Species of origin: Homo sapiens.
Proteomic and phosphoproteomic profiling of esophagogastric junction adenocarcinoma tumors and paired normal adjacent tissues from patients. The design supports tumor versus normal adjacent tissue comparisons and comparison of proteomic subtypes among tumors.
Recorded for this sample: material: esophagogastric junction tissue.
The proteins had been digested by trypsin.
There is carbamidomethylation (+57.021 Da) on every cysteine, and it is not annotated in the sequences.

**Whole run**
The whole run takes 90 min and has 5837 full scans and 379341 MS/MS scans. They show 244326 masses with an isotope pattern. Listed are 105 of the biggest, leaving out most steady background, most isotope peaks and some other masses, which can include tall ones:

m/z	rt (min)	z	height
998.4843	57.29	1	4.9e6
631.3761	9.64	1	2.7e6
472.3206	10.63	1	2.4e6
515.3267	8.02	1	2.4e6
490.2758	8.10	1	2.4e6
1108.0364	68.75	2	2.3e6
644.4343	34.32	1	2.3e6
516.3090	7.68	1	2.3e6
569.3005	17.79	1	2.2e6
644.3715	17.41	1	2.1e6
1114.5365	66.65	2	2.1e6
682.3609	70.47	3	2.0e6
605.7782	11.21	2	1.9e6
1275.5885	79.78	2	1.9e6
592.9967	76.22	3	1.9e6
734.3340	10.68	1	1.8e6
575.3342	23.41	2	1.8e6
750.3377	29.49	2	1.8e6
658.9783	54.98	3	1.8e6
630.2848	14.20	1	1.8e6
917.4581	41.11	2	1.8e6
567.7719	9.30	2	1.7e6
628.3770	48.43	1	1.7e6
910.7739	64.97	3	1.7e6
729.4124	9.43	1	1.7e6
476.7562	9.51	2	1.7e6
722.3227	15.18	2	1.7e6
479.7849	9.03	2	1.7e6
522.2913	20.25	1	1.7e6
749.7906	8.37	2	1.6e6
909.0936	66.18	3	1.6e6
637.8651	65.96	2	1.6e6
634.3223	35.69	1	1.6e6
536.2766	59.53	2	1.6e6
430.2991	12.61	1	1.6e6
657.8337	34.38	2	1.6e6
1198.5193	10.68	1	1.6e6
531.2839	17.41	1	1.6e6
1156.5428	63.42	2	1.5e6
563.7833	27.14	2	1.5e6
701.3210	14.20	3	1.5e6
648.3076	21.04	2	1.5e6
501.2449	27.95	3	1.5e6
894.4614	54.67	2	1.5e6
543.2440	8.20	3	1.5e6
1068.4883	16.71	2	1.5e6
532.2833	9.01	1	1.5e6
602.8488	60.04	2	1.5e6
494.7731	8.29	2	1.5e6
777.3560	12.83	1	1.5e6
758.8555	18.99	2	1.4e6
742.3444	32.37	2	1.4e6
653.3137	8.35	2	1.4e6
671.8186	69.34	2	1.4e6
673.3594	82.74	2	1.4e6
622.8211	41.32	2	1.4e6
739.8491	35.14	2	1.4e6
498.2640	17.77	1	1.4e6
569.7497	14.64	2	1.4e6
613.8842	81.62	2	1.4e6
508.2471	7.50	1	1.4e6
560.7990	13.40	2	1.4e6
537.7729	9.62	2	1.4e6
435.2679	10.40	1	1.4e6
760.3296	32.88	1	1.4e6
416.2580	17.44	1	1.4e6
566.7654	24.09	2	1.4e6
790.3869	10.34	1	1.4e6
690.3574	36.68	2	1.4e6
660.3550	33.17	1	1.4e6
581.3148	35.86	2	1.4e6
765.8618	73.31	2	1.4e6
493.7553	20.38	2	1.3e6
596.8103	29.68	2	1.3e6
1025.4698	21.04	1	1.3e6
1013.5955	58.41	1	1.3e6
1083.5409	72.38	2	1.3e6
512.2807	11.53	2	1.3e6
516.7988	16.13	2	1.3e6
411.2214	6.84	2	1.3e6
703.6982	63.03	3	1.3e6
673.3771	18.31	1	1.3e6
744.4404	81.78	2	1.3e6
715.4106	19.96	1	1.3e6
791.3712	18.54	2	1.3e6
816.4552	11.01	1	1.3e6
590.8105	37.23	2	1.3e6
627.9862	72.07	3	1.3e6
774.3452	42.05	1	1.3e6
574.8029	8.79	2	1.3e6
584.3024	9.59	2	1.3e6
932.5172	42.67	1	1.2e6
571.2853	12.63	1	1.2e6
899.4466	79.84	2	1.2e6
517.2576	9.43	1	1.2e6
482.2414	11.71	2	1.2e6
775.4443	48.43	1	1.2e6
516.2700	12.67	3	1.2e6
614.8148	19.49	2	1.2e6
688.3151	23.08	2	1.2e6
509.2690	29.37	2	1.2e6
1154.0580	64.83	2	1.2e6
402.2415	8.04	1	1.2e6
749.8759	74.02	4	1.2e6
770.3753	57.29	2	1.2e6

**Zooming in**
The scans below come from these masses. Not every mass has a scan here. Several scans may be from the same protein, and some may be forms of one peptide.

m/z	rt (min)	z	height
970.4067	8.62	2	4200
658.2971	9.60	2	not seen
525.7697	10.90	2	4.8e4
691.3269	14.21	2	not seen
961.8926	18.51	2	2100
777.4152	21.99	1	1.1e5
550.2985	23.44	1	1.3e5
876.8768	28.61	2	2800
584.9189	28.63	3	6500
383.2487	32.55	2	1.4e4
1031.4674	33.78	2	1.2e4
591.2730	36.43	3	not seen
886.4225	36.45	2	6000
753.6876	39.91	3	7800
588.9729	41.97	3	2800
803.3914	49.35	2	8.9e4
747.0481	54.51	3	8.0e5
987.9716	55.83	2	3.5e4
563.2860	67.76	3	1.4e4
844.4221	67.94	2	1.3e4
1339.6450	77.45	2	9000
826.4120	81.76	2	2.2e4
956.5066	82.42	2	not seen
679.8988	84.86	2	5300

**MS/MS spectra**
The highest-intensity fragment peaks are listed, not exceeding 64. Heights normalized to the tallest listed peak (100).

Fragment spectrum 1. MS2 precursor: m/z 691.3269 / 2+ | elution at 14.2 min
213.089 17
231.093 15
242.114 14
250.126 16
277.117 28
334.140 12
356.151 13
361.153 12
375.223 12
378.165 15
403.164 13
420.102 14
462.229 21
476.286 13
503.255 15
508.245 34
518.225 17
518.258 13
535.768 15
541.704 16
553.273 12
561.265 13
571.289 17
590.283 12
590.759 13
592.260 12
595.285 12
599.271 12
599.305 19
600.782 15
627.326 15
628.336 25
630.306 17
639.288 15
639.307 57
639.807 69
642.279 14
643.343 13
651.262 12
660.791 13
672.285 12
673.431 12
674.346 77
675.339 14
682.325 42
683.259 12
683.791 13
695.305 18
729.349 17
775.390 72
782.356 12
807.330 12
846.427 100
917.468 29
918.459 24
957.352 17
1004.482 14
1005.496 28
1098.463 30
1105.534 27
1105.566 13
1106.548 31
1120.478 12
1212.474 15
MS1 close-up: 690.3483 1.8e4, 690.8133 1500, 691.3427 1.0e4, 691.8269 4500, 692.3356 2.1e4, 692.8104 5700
Interpreted peaks: y3+ +VEK (375.223), y6+ +GQN (674.346), y7+ +T (775.390), y8+ +A (846.427), y9+ +A (917.468), y10+ +S (1004.482), y11+ +T (1105.534), y11++ (553.273), b2+ +FE (277.117), b3+ +T (378.165), y5-H2O+ (599.305), b5-H2O+ (518.225), parent-H2O++ (682.325)
What it could be:
- FETSAATGQNVEK | 0.99

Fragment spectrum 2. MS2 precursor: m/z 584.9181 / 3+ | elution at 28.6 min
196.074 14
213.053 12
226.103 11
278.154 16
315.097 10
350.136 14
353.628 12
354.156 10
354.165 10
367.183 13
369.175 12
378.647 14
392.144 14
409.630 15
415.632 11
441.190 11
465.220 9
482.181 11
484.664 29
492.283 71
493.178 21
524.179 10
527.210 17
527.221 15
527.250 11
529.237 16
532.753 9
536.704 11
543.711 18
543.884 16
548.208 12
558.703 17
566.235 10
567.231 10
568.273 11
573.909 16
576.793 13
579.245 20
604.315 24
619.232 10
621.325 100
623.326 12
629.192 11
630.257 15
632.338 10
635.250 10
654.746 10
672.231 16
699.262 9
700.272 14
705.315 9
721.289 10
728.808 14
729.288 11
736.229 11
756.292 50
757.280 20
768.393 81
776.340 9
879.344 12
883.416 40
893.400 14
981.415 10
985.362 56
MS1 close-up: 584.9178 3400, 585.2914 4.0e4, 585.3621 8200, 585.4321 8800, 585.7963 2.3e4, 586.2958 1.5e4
Interpreted peaks: y4+ (492.283), y5+ +E (621.325), y6+ +F (768.393), y7+ +D (883.416), b5+ (527.221), b7+ +GN[+0.9840] (699.262), b7++ (350.136), b8+ +G (756.292), b8++ (378.647), b10+ +ND (985.362), b10++ (493.178), b6-H2O+ (566.235), b10-NH3++ (484.664), parent-NH3+++ (579.245), internal DFE (392.144)
What it could be:
- SQHSSGN[+0.9840]GNDFEMITK | 0.85

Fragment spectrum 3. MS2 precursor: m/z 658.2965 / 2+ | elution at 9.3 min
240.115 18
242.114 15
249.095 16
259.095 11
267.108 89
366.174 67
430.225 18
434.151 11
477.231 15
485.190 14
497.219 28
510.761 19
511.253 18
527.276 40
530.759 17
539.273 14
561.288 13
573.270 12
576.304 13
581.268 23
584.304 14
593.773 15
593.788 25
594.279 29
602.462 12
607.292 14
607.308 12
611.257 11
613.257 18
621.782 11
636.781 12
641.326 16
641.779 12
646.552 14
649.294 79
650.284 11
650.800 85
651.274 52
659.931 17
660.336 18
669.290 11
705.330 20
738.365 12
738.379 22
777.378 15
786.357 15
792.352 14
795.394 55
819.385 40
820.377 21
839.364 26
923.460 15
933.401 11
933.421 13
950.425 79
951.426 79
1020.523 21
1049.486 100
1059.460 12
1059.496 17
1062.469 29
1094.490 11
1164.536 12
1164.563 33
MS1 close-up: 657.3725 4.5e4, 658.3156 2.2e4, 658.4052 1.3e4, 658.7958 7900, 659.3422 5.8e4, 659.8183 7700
Interpreted peaks: y4+ (477.231), y5+ +V (576.304), y6+ +E (705.330), y7+ +N (819.385), y8+ +M (950.425), y9+ +V (1049.486), y10++ +H (593.773), b2+ +EH (267.108), b3+ +V (366.174), b4+ +M (497.219), b5+ +N (611.257), b7+ +EV (839.364), y8-NH3+ (933.401), b2-H2O+ (249.095), parent-H2O++ (649.294), y8+ 13C (951.426)
What it could be:
- EHVMNEVDTNK | 0.99

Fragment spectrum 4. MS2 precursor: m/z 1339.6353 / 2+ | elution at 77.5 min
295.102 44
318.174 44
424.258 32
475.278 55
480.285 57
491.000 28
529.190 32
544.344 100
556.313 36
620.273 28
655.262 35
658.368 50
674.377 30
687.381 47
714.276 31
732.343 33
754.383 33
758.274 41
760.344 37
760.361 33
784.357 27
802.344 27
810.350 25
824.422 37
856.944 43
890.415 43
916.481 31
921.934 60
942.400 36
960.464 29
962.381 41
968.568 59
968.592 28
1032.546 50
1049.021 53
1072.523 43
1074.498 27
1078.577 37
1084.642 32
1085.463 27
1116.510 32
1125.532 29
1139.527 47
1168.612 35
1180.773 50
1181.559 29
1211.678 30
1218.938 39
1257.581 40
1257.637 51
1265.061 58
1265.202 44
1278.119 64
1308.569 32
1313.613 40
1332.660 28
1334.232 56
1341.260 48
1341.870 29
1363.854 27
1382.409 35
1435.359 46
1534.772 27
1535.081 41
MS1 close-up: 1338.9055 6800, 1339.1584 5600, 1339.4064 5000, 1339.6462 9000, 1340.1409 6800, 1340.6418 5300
Interpreted peaks: y3+ +GNK (318.174), y5+ +LI (544.344), y9+ (968.568), y11+ +EN (1211.678), y13+ +YC (1534.772), b6+ (760.344), b8-NH3+ (942.400)
What it could be:
- NWMSQLQANAYCENPDIVLIGNK | 0.90

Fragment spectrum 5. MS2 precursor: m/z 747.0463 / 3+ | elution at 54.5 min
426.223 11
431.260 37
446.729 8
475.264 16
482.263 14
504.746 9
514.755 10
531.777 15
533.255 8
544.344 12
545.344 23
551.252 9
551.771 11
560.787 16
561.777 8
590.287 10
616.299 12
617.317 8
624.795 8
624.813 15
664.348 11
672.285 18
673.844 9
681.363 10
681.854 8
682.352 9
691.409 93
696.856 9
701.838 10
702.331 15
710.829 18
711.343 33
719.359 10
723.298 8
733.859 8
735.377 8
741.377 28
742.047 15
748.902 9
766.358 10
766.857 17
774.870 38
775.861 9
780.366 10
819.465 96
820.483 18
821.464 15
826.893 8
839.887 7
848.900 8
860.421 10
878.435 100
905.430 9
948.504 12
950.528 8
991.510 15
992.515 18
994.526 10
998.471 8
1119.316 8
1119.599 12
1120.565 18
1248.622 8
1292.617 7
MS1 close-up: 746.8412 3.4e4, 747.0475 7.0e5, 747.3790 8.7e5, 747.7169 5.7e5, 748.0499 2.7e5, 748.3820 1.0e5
Interpreted peaks: none made
What it could be: unknown

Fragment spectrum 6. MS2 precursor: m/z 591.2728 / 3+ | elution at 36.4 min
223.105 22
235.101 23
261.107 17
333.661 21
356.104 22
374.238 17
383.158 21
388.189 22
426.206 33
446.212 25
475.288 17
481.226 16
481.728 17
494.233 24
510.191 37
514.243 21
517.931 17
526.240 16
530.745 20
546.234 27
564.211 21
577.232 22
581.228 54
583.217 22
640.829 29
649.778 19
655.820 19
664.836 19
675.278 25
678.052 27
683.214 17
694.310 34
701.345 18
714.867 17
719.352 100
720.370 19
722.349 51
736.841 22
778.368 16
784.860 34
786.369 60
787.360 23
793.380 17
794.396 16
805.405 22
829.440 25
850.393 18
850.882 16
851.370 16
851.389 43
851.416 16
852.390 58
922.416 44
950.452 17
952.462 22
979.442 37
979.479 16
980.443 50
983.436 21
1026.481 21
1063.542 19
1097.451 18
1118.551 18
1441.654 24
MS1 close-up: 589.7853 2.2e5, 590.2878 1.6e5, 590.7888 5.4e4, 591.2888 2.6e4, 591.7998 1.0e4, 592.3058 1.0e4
Interpreted peaks: y3+ +LNK (374.238), y4+ +T (475.288), y6+ +ED (719.352), y7+ +M (850.393), y8+ +E (979.442), y11++ +HLV (664.836), y13++ +DQ (786.369), y14++ +E (850.882), b5+ (581.228), b6+ +L (694.310), b7+ +V (793.380), b8+ +E (922.416), y6-H2O+ (701.345), y9-H2O++ (530.745), y11-H2O++ (655.820), b5-NH3+ (564.211), b7-H2O++ (388.189), internal DQHL (494.233), internal EDQH (510.191)
What it could be:
- AEDQHLVEMEDTLNK | 0.99

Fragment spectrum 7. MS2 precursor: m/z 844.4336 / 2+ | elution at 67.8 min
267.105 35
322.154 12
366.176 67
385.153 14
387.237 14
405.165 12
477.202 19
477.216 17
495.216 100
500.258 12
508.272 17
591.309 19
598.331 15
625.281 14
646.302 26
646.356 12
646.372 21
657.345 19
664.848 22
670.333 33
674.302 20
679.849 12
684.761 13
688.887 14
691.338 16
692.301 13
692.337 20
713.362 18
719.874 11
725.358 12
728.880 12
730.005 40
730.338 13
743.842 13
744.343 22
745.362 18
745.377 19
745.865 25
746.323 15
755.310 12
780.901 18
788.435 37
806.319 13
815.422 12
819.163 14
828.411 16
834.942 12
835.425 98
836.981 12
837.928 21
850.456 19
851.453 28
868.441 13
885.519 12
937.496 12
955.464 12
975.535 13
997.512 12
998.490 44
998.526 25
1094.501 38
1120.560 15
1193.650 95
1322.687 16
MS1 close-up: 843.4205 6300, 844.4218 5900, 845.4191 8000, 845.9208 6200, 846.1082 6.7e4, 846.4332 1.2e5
Interpreted peaks: y5+ (646.372), y7+ +GF (850.456), y8+ +F (997.512), y10+ +PV (1193.650), y11+ +E (1322.687), b2+ +EH (267.105), b3+ +V (366.176), b4+ +E (495.216), b6+ +PV (691.338), b4-H2O+ (477.202), parent-H2O++ (835.425)
What it could be:
- EHVEPVFGFPQFVR | 0.90

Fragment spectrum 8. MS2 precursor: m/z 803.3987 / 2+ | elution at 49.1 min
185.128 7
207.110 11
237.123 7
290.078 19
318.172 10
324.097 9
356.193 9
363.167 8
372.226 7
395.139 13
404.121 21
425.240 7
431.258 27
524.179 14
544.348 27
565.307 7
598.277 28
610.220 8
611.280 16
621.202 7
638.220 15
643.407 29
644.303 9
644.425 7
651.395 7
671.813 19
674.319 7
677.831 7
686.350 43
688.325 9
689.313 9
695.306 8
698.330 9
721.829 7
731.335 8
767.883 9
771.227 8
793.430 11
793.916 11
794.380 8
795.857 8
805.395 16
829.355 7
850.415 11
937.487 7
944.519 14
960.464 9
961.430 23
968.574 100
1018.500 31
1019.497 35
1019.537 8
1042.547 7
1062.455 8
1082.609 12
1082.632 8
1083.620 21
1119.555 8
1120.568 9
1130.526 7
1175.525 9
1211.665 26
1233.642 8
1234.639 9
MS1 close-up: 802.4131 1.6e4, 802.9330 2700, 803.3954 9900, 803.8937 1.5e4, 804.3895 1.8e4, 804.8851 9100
Against scan 4, the neutral mass is about 1072.47 Da lighter. Shared peaks include scan 4's y3+, y5+, y9+ and y11+.
Interpreted peaks: y3+ +GNK (318.172), y4+ +I (431.258), y5+ +L (544.348), y6+ +V (643.407), y9+ +PDI (968.574), y10+ +N (1082.609), y11+ +E (1211.665), y12++ +C (686.350), y13++ +Y (767.883), b3+ +AYC (395.139), b4+ +E (524.179), b5+ +N (638.220), b9+ (1062.455), b10+ +L (1175.525), y12-NH3++ (677.831), b5-NH3+ (621.202), a2+ (207.110), parent-H2O++ (794.380), internal CE (290.078), internal YC (324.097), internal CEN (404.121), internal PDIV (425.240)
What it could be:
- AYCENPDIVLIGNK | 0.99

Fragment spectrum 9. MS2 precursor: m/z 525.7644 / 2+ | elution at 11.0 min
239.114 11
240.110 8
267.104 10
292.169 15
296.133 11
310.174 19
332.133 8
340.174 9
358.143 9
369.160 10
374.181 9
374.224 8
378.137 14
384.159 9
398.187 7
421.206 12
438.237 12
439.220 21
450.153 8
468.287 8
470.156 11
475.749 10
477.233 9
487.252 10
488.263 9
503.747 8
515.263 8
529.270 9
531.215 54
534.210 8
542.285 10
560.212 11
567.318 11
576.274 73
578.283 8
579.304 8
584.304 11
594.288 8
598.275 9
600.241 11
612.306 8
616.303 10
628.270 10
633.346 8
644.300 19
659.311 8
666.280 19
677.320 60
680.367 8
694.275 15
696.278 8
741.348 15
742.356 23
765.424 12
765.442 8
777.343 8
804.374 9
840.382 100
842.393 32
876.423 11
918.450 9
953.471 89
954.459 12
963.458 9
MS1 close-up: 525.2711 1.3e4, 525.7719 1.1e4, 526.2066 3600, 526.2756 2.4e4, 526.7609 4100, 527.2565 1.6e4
Interpreted peaks: y2+ +YK (310.174), y3+ +E (439.220), y4+ +H (576.274), y5+ +T (677.320), y6+ +Y (840.382), y7+ +L (953.471), y7++ (477.233), b5+ (612.306), b6+ +E (741.348), y3-H2O+ (421.206), y5-H2O+ (659.311), b5-H2O+ (594.288), internal TH (239.114), internal HE (267.104), internal YTHE (531.215)
What it could be:
- PLYTHEYK | 0.99

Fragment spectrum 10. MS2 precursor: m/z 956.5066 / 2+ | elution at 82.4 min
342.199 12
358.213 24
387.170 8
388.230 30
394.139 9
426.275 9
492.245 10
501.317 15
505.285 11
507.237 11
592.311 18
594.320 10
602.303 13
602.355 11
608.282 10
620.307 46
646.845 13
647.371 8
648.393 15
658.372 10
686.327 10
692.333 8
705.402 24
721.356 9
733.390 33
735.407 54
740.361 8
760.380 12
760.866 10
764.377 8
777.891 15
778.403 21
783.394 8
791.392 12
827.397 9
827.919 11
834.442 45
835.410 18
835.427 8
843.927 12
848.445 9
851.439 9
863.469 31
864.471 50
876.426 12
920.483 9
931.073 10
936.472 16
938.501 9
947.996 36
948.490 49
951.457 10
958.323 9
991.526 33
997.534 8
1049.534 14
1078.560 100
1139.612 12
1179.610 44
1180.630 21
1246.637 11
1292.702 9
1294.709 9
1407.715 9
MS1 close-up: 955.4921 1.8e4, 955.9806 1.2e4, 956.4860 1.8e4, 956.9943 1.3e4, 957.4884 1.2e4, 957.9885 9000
Interpreted peaks: y3+ +NVR (388.230), y4+ +L (501.317), y5+ +F (648.393), y6+ +S (735.407), y7+ +Q (863.469), y8+ +Q (991.526), y9+ +S (1078.560), y10+ +T (1179.610), y11+ +L (1292.702), y11++ (646.845), y12+ +D (1407.715), y13++ +F (777.891), b3+ +LLM (358.213), b4+ +F (505.285), b5+ +D (620.307), b6+ +L (733.390), b7+ +T (834.442), b9+ +SQ (1049.534), b5-H2O+ (602.303), a5+ (592.311), a6+ (705.402), parent-NH3++ (947.996), internal MFD (394.139), parent-NH3++ 13C (948.490)
What it could be:
- LLMFDLTSQQSFLNVR | 0.99

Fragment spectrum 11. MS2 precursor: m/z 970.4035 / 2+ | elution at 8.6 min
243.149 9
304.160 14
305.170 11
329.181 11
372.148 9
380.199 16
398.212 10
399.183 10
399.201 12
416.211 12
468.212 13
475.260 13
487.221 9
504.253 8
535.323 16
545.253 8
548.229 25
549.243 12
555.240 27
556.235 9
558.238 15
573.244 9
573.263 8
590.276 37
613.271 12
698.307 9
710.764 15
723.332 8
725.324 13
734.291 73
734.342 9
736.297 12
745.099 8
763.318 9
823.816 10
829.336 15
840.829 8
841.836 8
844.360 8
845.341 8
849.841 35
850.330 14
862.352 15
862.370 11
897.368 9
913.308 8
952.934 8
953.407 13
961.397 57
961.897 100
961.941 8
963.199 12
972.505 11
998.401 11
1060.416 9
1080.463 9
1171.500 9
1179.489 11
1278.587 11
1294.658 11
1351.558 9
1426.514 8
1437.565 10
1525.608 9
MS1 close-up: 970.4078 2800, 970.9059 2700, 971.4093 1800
Interpreted peaks: y2+ +ER (304.160), y4+ +ED (548.229), y6+ +AD (734.291), y7+ +Q (862.352), y13+ (1437.565), y16++ +SSS (849.841), b3+ +QLS (329.181), b4+ +S (416.211), b6+ +SS (590.276), y9-H2O+ (1060.416), y16-H2O++ (840.829), y17-H2O++ (897.368), b4-NH3+ (399.183), b6-NH3+ (573.244), parent-H2O++ (961.397), parent-NH3++ (961.897)
What it could be:
- QLSSSSGNTDTQADEDER | 0.99

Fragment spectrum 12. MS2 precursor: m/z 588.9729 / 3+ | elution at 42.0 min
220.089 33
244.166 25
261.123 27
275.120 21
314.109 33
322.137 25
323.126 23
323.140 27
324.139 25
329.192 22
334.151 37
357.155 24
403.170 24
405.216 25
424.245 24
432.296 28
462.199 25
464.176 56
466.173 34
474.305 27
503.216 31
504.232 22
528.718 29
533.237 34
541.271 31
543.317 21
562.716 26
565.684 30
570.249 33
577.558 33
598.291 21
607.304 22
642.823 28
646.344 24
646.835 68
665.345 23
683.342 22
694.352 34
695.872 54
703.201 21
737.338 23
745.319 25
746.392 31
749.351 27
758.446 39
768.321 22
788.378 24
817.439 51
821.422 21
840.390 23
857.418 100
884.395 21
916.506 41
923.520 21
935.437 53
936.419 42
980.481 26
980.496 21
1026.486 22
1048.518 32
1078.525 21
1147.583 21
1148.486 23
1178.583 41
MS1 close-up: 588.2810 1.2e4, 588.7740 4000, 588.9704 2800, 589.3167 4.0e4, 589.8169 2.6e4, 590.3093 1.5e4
Interpreted peaks: y2+ +PK (244.166), y6+ (746.392), y7+ +A (817.439), y8+ +Y (980.496), y9++ +T (541.271), y10+ +P (1178.583), y11++ +I (646.344), y12++ +V (695.872), b4-H2O+ (357.155)
What it could be:
- GSMVVIPTYALHHDPK | 0.99

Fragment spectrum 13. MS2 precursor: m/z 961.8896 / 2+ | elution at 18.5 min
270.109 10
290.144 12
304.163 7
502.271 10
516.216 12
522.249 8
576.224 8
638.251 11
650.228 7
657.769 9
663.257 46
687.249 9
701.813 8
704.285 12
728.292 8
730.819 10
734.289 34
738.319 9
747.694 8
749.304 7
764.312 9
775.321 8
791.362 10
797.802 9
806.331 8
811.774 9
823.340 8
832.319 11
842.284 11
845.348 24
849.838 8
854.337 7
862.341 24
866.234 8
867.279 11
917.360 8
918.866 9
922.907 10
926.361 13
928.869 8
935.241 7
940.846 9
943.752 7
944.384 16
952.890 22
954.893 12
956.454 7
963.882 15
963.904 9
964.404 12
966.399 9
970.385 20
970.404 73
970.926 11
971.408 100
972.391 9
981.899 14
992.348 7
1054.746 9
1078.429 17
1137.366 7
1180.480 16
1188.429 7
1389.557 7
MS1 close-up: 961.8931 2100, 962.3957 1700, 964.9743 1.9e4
Compared with scan 11, this peptide measures about 17.03 Da lighter. The peaks in common include scan 11's y2+, y6+, y7+ and y16++.
Interpreted peaks: y2+ +ER (304.163), y5+ +DED (663.257), y6+ +A (734.289), y7+ +Q (862.341), y9+ +DT (1078.429), y15++ (806.331), y16++ +S (849.838), b9+ (845.348), y11-H2O++ (638.251), y15-NH3++ (797.802), parent-H2O++ (952.890)
What it could be:
- [-17.0265]-QLSSSSGNTDTQADEDER | 0.90

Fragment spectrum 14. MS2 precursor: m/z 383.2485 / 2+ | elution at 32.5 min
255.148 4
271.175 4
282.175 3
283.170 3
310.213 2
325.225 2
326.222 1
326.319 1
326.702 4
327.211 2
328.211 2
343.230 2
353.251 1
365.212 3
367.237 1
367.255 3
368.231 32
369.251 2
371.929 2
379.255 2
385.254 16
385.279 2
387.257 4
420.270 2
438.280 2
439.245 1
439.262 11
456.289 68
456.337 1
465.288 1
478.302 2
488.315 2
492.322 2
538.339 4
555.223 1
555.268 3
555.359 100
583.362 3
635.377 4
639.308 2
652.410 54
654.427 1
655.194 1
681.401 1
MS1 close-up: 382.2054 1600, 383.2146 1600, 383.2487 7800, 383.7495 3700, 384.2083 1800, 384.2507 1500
Interpreted peaks: y3+ +PLR (385.254), y4+ +A (456.289), y5+ +V (555.359), y6+ +P (652.410), b3+ +LPV (310.213), b5+ +AP (478.302), y2-NH3+ (271.175), y3-NH3+ (368.231), y4-H2O+ (438.280), y4-NH3+ (439.262), y5-NH3+ (538.339), y6-NH3+ (635.377)
What it could be:
- LPVAPLR | 0.90

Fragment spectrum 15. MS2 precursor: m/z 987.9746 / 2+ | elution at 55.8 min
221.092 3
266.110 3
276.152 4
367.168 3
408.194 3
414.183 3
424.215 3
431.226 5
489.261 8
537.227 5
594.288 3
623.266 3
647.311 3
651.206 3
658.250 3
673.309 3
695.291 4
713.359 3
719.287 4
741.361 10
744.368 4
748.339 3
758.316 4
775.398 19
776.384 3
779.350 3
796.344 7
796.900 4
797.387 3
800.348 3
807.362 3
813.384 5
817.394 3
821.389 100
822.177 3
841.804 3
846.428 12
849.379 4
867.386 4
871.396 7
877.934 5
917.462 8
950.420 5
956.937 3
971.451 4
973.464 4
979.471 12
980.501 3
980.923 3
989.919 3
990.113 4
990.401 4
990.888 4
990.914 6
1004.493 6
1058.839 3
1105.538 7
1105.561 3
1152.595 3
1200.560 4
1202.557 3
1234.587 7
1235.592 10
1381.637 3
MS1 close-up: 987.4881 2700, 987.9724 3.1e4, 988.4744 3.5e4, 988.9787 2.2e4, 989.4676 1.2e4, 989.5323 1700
Against scan 1, this peptide measures about 593.30 Da heavier. The peaks in common include scan 1's y7+, y8+, y9+, y10+ and y11+. Moved by the same mass: scan 1's b3+ to 971.451 (b8+ here).
Interpreted peaks: y2+ +EK (276.152), y4+ +NV (489.261), y7+ +TGQ (775.398), y8+ +A (846.428), y9+ +A (917.462), y10+ +S (1004.493), y11+ +T (1105.538), y12+ +E (1234.587), y13+ +F (1381.637), y15++ +PY (821.389), y16++ +I (877.934), b2+ +YG (221.092), b4+ +IP (431.226), b5+ +Y (594.288), b6+ +F (741.361), b8+ +ET (971.451), b11+ +SAA (1200.560), a6+ (713.359), parent-NH3++ (979.471), y12+ 13C (1235.592)
What it could be:
- YGIPYFETSAATGQNVEK | 0.99

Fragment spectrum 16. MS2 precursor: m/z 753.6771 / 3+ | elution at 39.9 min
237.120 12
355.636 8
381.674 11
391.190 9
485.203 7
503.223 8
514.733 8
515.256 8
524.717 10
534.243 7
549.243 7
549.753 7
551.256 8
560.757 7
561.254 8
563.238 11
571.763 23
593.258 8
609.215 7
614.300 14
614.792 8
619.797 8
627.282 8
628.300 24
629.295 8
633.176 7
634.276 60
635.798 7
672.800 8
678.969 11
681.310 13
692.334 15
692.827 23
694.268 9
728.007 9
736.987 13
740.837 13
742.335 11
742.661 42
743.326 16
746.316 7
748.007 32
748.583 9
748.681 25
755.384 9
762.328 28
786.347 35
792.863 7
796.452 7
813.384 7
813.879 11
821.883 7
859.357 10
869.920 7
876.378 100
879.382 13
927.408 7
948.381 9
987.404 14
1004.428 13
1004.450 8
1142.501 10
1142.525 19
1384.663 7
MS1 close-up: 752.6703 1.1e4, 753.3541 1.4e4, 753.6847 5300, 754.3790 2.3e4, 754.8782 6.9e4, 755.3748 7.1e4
Interpreted peaks: y3+ +SER (391.190), y5+ +QD (634.276), y6+ +Q (762.328), y6++ (381.674), y7+ +N (876.378), y8+ +Q (1004.450), b6+ (786.347), b8++ +IE (514.733), b9+ +N (1142.501), b9++ (571.763), b10++ +L (628.300), b11++ +Q (692.334), b13++ +NQ (813.384), y7-NH3+ (859.357), y8-NH3+ (987.404), y13-H2O++ (792.863), b4-NH3+ (503.223), b9-NH3++ (563.238), b10-NH3++ (619.797), b12-NH3++ (740.837), parent-NH3+++ (748.007), b13++ 13C (813.879)
What it could be:
- LDYQHEIENLQNQQDSER | 0.90

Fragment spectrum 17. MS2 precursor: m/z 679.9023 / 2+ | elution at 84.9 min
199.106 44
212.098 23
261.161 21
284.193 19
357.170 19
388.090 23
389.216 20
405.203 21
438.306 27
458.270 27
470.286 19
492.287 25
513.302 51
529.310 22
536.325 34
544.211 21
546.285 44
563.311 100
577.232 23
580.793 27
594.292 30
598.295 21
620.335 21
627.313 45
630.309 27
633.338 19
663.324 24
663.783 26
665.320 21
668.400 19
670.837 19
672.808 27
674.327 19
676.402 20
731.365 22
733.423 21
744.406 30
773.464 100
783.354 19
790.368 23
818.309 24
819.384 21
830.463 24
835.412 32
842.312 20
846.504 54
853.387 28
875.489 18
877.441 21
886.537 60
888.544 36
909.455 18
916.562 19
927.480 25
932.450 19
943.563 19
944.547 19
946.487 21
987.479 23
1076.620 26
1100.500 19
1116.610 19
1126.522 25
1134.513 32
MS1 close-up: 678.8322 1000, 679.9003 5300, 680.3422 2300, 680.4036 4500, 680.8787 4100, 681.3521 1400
Interpreted peaks: y5+ (513.302), b3+ +LGI (284.193), b8+ (733.423), b9+ +L (846.504), b10+ +P (943.563)
What it could be:
- LGIPGPTPLPLLGN | 0.50

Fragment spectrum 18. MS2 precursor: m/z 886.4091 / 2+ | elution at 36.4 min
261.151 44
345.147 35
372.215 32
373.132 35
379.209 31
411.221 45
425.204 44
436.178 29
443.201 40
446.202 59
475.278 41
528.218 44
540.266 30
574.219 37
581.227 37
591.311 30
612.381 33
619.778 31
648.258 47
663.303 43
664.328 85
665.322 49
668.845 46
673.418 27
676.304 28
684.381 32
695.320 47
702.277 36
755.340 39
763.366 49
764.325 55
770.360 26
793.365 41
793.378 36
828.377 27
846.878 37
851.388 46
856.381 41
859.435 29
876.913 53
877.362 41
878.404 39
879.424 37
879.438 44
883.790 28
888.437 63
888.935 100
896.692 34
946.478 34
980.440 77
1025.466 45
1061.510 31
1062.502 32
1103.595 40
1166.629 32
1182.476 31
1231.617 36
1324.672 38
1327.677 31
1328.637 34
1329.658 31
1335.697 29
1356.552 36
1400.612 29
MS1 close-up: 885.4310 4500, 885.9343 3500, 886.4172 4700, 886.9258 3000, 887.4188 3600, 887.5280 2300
Interpreted peaks: y2+ +NK (261.151), y11+ (1328.637), b5+ (581.227), b7+ +LV (793.378), b6-H2O+ (676.304)
What it could be:
- AEDQHLVEMEDTLNK | 0.90

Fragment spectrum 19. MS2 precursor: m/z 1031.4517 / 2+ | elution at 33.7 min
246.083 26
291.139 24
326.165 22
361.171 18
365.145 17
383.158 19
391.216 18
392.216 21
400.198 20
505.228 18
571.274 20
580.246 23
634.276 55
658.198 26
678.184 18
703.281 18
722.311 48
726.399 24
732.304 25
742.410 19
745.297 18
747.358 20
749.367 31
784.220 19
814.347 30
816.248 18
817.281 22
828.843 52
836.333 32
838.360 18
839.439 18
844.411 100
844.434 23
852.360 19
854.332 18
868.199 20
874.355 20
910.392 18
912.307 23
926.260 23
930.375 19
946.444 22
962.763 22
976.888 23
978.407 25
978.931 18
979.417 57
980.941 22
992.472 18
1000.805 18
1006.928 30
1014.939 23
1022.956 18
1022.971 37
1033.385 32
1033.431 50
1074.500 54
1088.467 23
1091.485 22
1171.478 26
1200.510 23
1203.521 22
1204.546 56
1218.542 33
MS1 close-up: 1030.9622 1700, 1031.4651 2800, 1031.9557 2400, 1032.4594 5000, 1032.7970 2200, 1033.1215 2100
Interpreted peaks: none made
What it could be: unassigned

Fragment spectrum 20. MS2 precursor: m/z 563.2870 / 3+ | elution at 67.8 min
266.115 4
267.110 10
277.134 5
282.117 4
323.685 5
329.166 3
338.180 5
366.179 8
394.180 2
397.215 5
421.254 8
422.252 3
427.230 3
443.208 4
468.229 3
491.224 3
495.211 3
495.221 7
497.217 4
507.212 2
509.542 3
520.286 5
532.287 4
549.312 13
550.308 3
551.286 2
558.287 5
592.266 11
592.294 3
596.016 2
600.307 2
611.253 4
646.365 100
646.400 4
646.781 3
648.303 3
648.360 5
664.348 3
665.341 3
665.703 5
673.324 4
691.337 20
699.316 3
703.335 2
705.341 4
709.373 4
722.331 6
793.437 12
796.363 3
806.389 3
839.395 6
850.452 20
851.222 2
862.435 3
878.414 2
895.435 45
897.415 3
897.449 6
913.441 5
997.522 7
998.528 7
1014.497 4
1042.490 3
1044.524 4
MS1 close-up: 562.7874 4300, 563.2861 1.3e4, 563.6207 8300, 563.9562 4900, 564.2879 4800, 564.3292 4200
The same neutral mass as scan 7, in a different charge state and at about the same time. Recurring here: scan 7's b2+, b3+, b4+, b6+, y5+, y7+ and y8+.
Interpreted peaks: y3+ +FVR (421.254), y4+ +Q (549.312), y5+ +P (646.365), y5++ (323.685), y6+ +F (793.437), y6++ (397.215), y7+ +G (850.452), y8+ +F (997.522), b2+ +EH (267.110), b3+ +V (366.179), b4+ +E (495.221), b5+ +P (592.266), b6+ +V (691.337), b8+ +FG (895.435), b9+ +F (1042.490), y4-NH3+ (532.287), b6-H2O+ (673.324), a3+ (338.180), a9+ (1014.497), y8+ 13C (998.528)
What it could be:
- EHVEPVFGFPQFVR | 0.99

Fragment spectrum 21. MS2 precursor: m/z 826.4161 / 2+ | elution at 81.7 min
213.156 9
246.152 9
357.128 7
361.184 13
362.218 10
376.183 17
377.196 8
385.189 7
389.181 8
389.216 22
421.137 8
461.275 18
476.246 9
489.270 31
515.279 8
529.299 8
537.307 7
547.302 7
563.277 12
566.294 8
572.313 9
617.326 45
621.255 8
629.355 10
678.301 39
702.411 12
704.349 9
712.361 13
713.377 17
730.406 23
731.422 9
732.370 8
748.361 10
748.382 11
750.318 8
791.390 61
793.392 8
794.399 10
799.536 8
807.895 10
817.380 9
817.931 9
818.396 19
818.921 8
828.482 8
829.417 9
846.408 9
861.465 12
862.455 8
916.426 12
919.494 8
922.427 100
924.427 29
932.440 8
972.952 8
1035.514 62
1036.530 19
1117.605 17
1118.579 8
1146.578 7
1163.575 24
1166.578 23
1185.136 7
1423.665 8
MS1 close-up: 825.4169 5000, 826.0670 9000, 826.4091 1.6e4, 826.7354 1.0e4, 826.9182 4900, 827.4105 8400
Interpreted peaks: y4+ (476.246), y5+ +S (563.277), y6+ +D (678.301), y7+ +I (791.390), y8+ +M (922.427), y9+ +L (1035.514), y10+ +Q (1163.575), y12++ +FL (712.361), b3+ +LDF (376.183), b4+ +L (489.270), b5+ +Q (617.326), b6+ +L (730.406), b7+ +M (861.465), b6-NH3+ (713.377), a4+ (461.275), internal FLQ (389.216)
What it could be:
- LDFLQLMIDSQNSK | 0.99

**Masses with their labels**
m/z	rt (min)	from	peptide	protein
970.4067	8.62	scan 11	QLSSSSGNTDTQADEDER	CLIP1
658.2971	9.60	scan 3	EHVMNEVDTNK	NUCB2
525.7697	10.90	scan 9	PLYTHEYK	SEC62
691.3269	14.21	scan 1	FETSAATGQNVEK	RAB27B
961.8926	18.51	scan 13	[-17.0265]-QLSSSSGNTDTQADEDER	CLIP1
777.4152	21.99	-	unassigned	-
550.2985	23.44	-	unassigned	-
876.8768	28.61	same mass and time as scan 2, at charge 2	SQHSSGN[+0.9840]GNDFEMITK	SEC62
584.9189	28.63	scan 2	SQHSSGN[+0.9840]GNDFEMITK	SEC62
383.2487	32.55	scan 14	LPVAPLR	C1S
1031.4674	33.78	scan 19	unassigned	-
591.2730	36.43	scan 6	AEDQHLVEMEDTLNK	CLIP1
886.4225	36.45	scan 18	AEDQHLVEMEDTLNK	CLIP1
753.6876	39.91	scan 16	LDYQHEIENLQNQQDSER	CLIP1
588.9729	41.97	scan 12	GSMVVIPTYALHHDPK	CYP3A5
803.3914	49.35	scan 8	AYCENPDIVLIGNK	RAB27B
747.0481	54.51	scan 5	unassigned	-
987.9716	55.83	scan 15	YGIPYFETSAATGQNVEK	RAB27B
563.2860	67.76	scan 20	EHVEPVFGFPQFVR	RNASEH2A
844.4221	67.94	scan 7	EHVEPVFGFPQFVR	RNASEH2A
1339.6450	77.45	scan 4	NWMSQLQANAYCENPDIVLIGNK	RAB27B
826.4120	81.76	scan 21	LDFLQLMIDSQNSK	CYP3A5
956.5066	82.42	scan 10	LLMFDLTSQQSFLNVR	RAB27B
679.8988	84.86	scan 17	LGIPGPTPLPLLGN (uncertain)	CYP3A5, if the peptide is right

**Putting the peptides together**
- Scans 1, 4, 8, 10 and 15: 5 peptides of Ras-related protein Rab-27B (RAB27B, O00194). These scans cover residues 96-134 and 155-172 of its 218 residues.
- Scans 2 and 9: 2 peptides of Translocation protein SEC62 (SEC62, Q99442). These scans cover residues 280-287 and 353-368 of its 399 residues.
- Scans 6, 11, 13, 16 and 18: 3 peptides of CAP-Gly domain-containing linker protein 1 (CLIP1, P30622). These scans cover residues 668-685, 720-734 and 1300-1317 of its 1438 residues.
- Scans 12 and 21: 2 peptides of Cytochrome P450 3A5 (CYP3A5, P20815). These scans cover residues 269-282 and 391-406 of its 502 residues. Scan 17 may belong here too.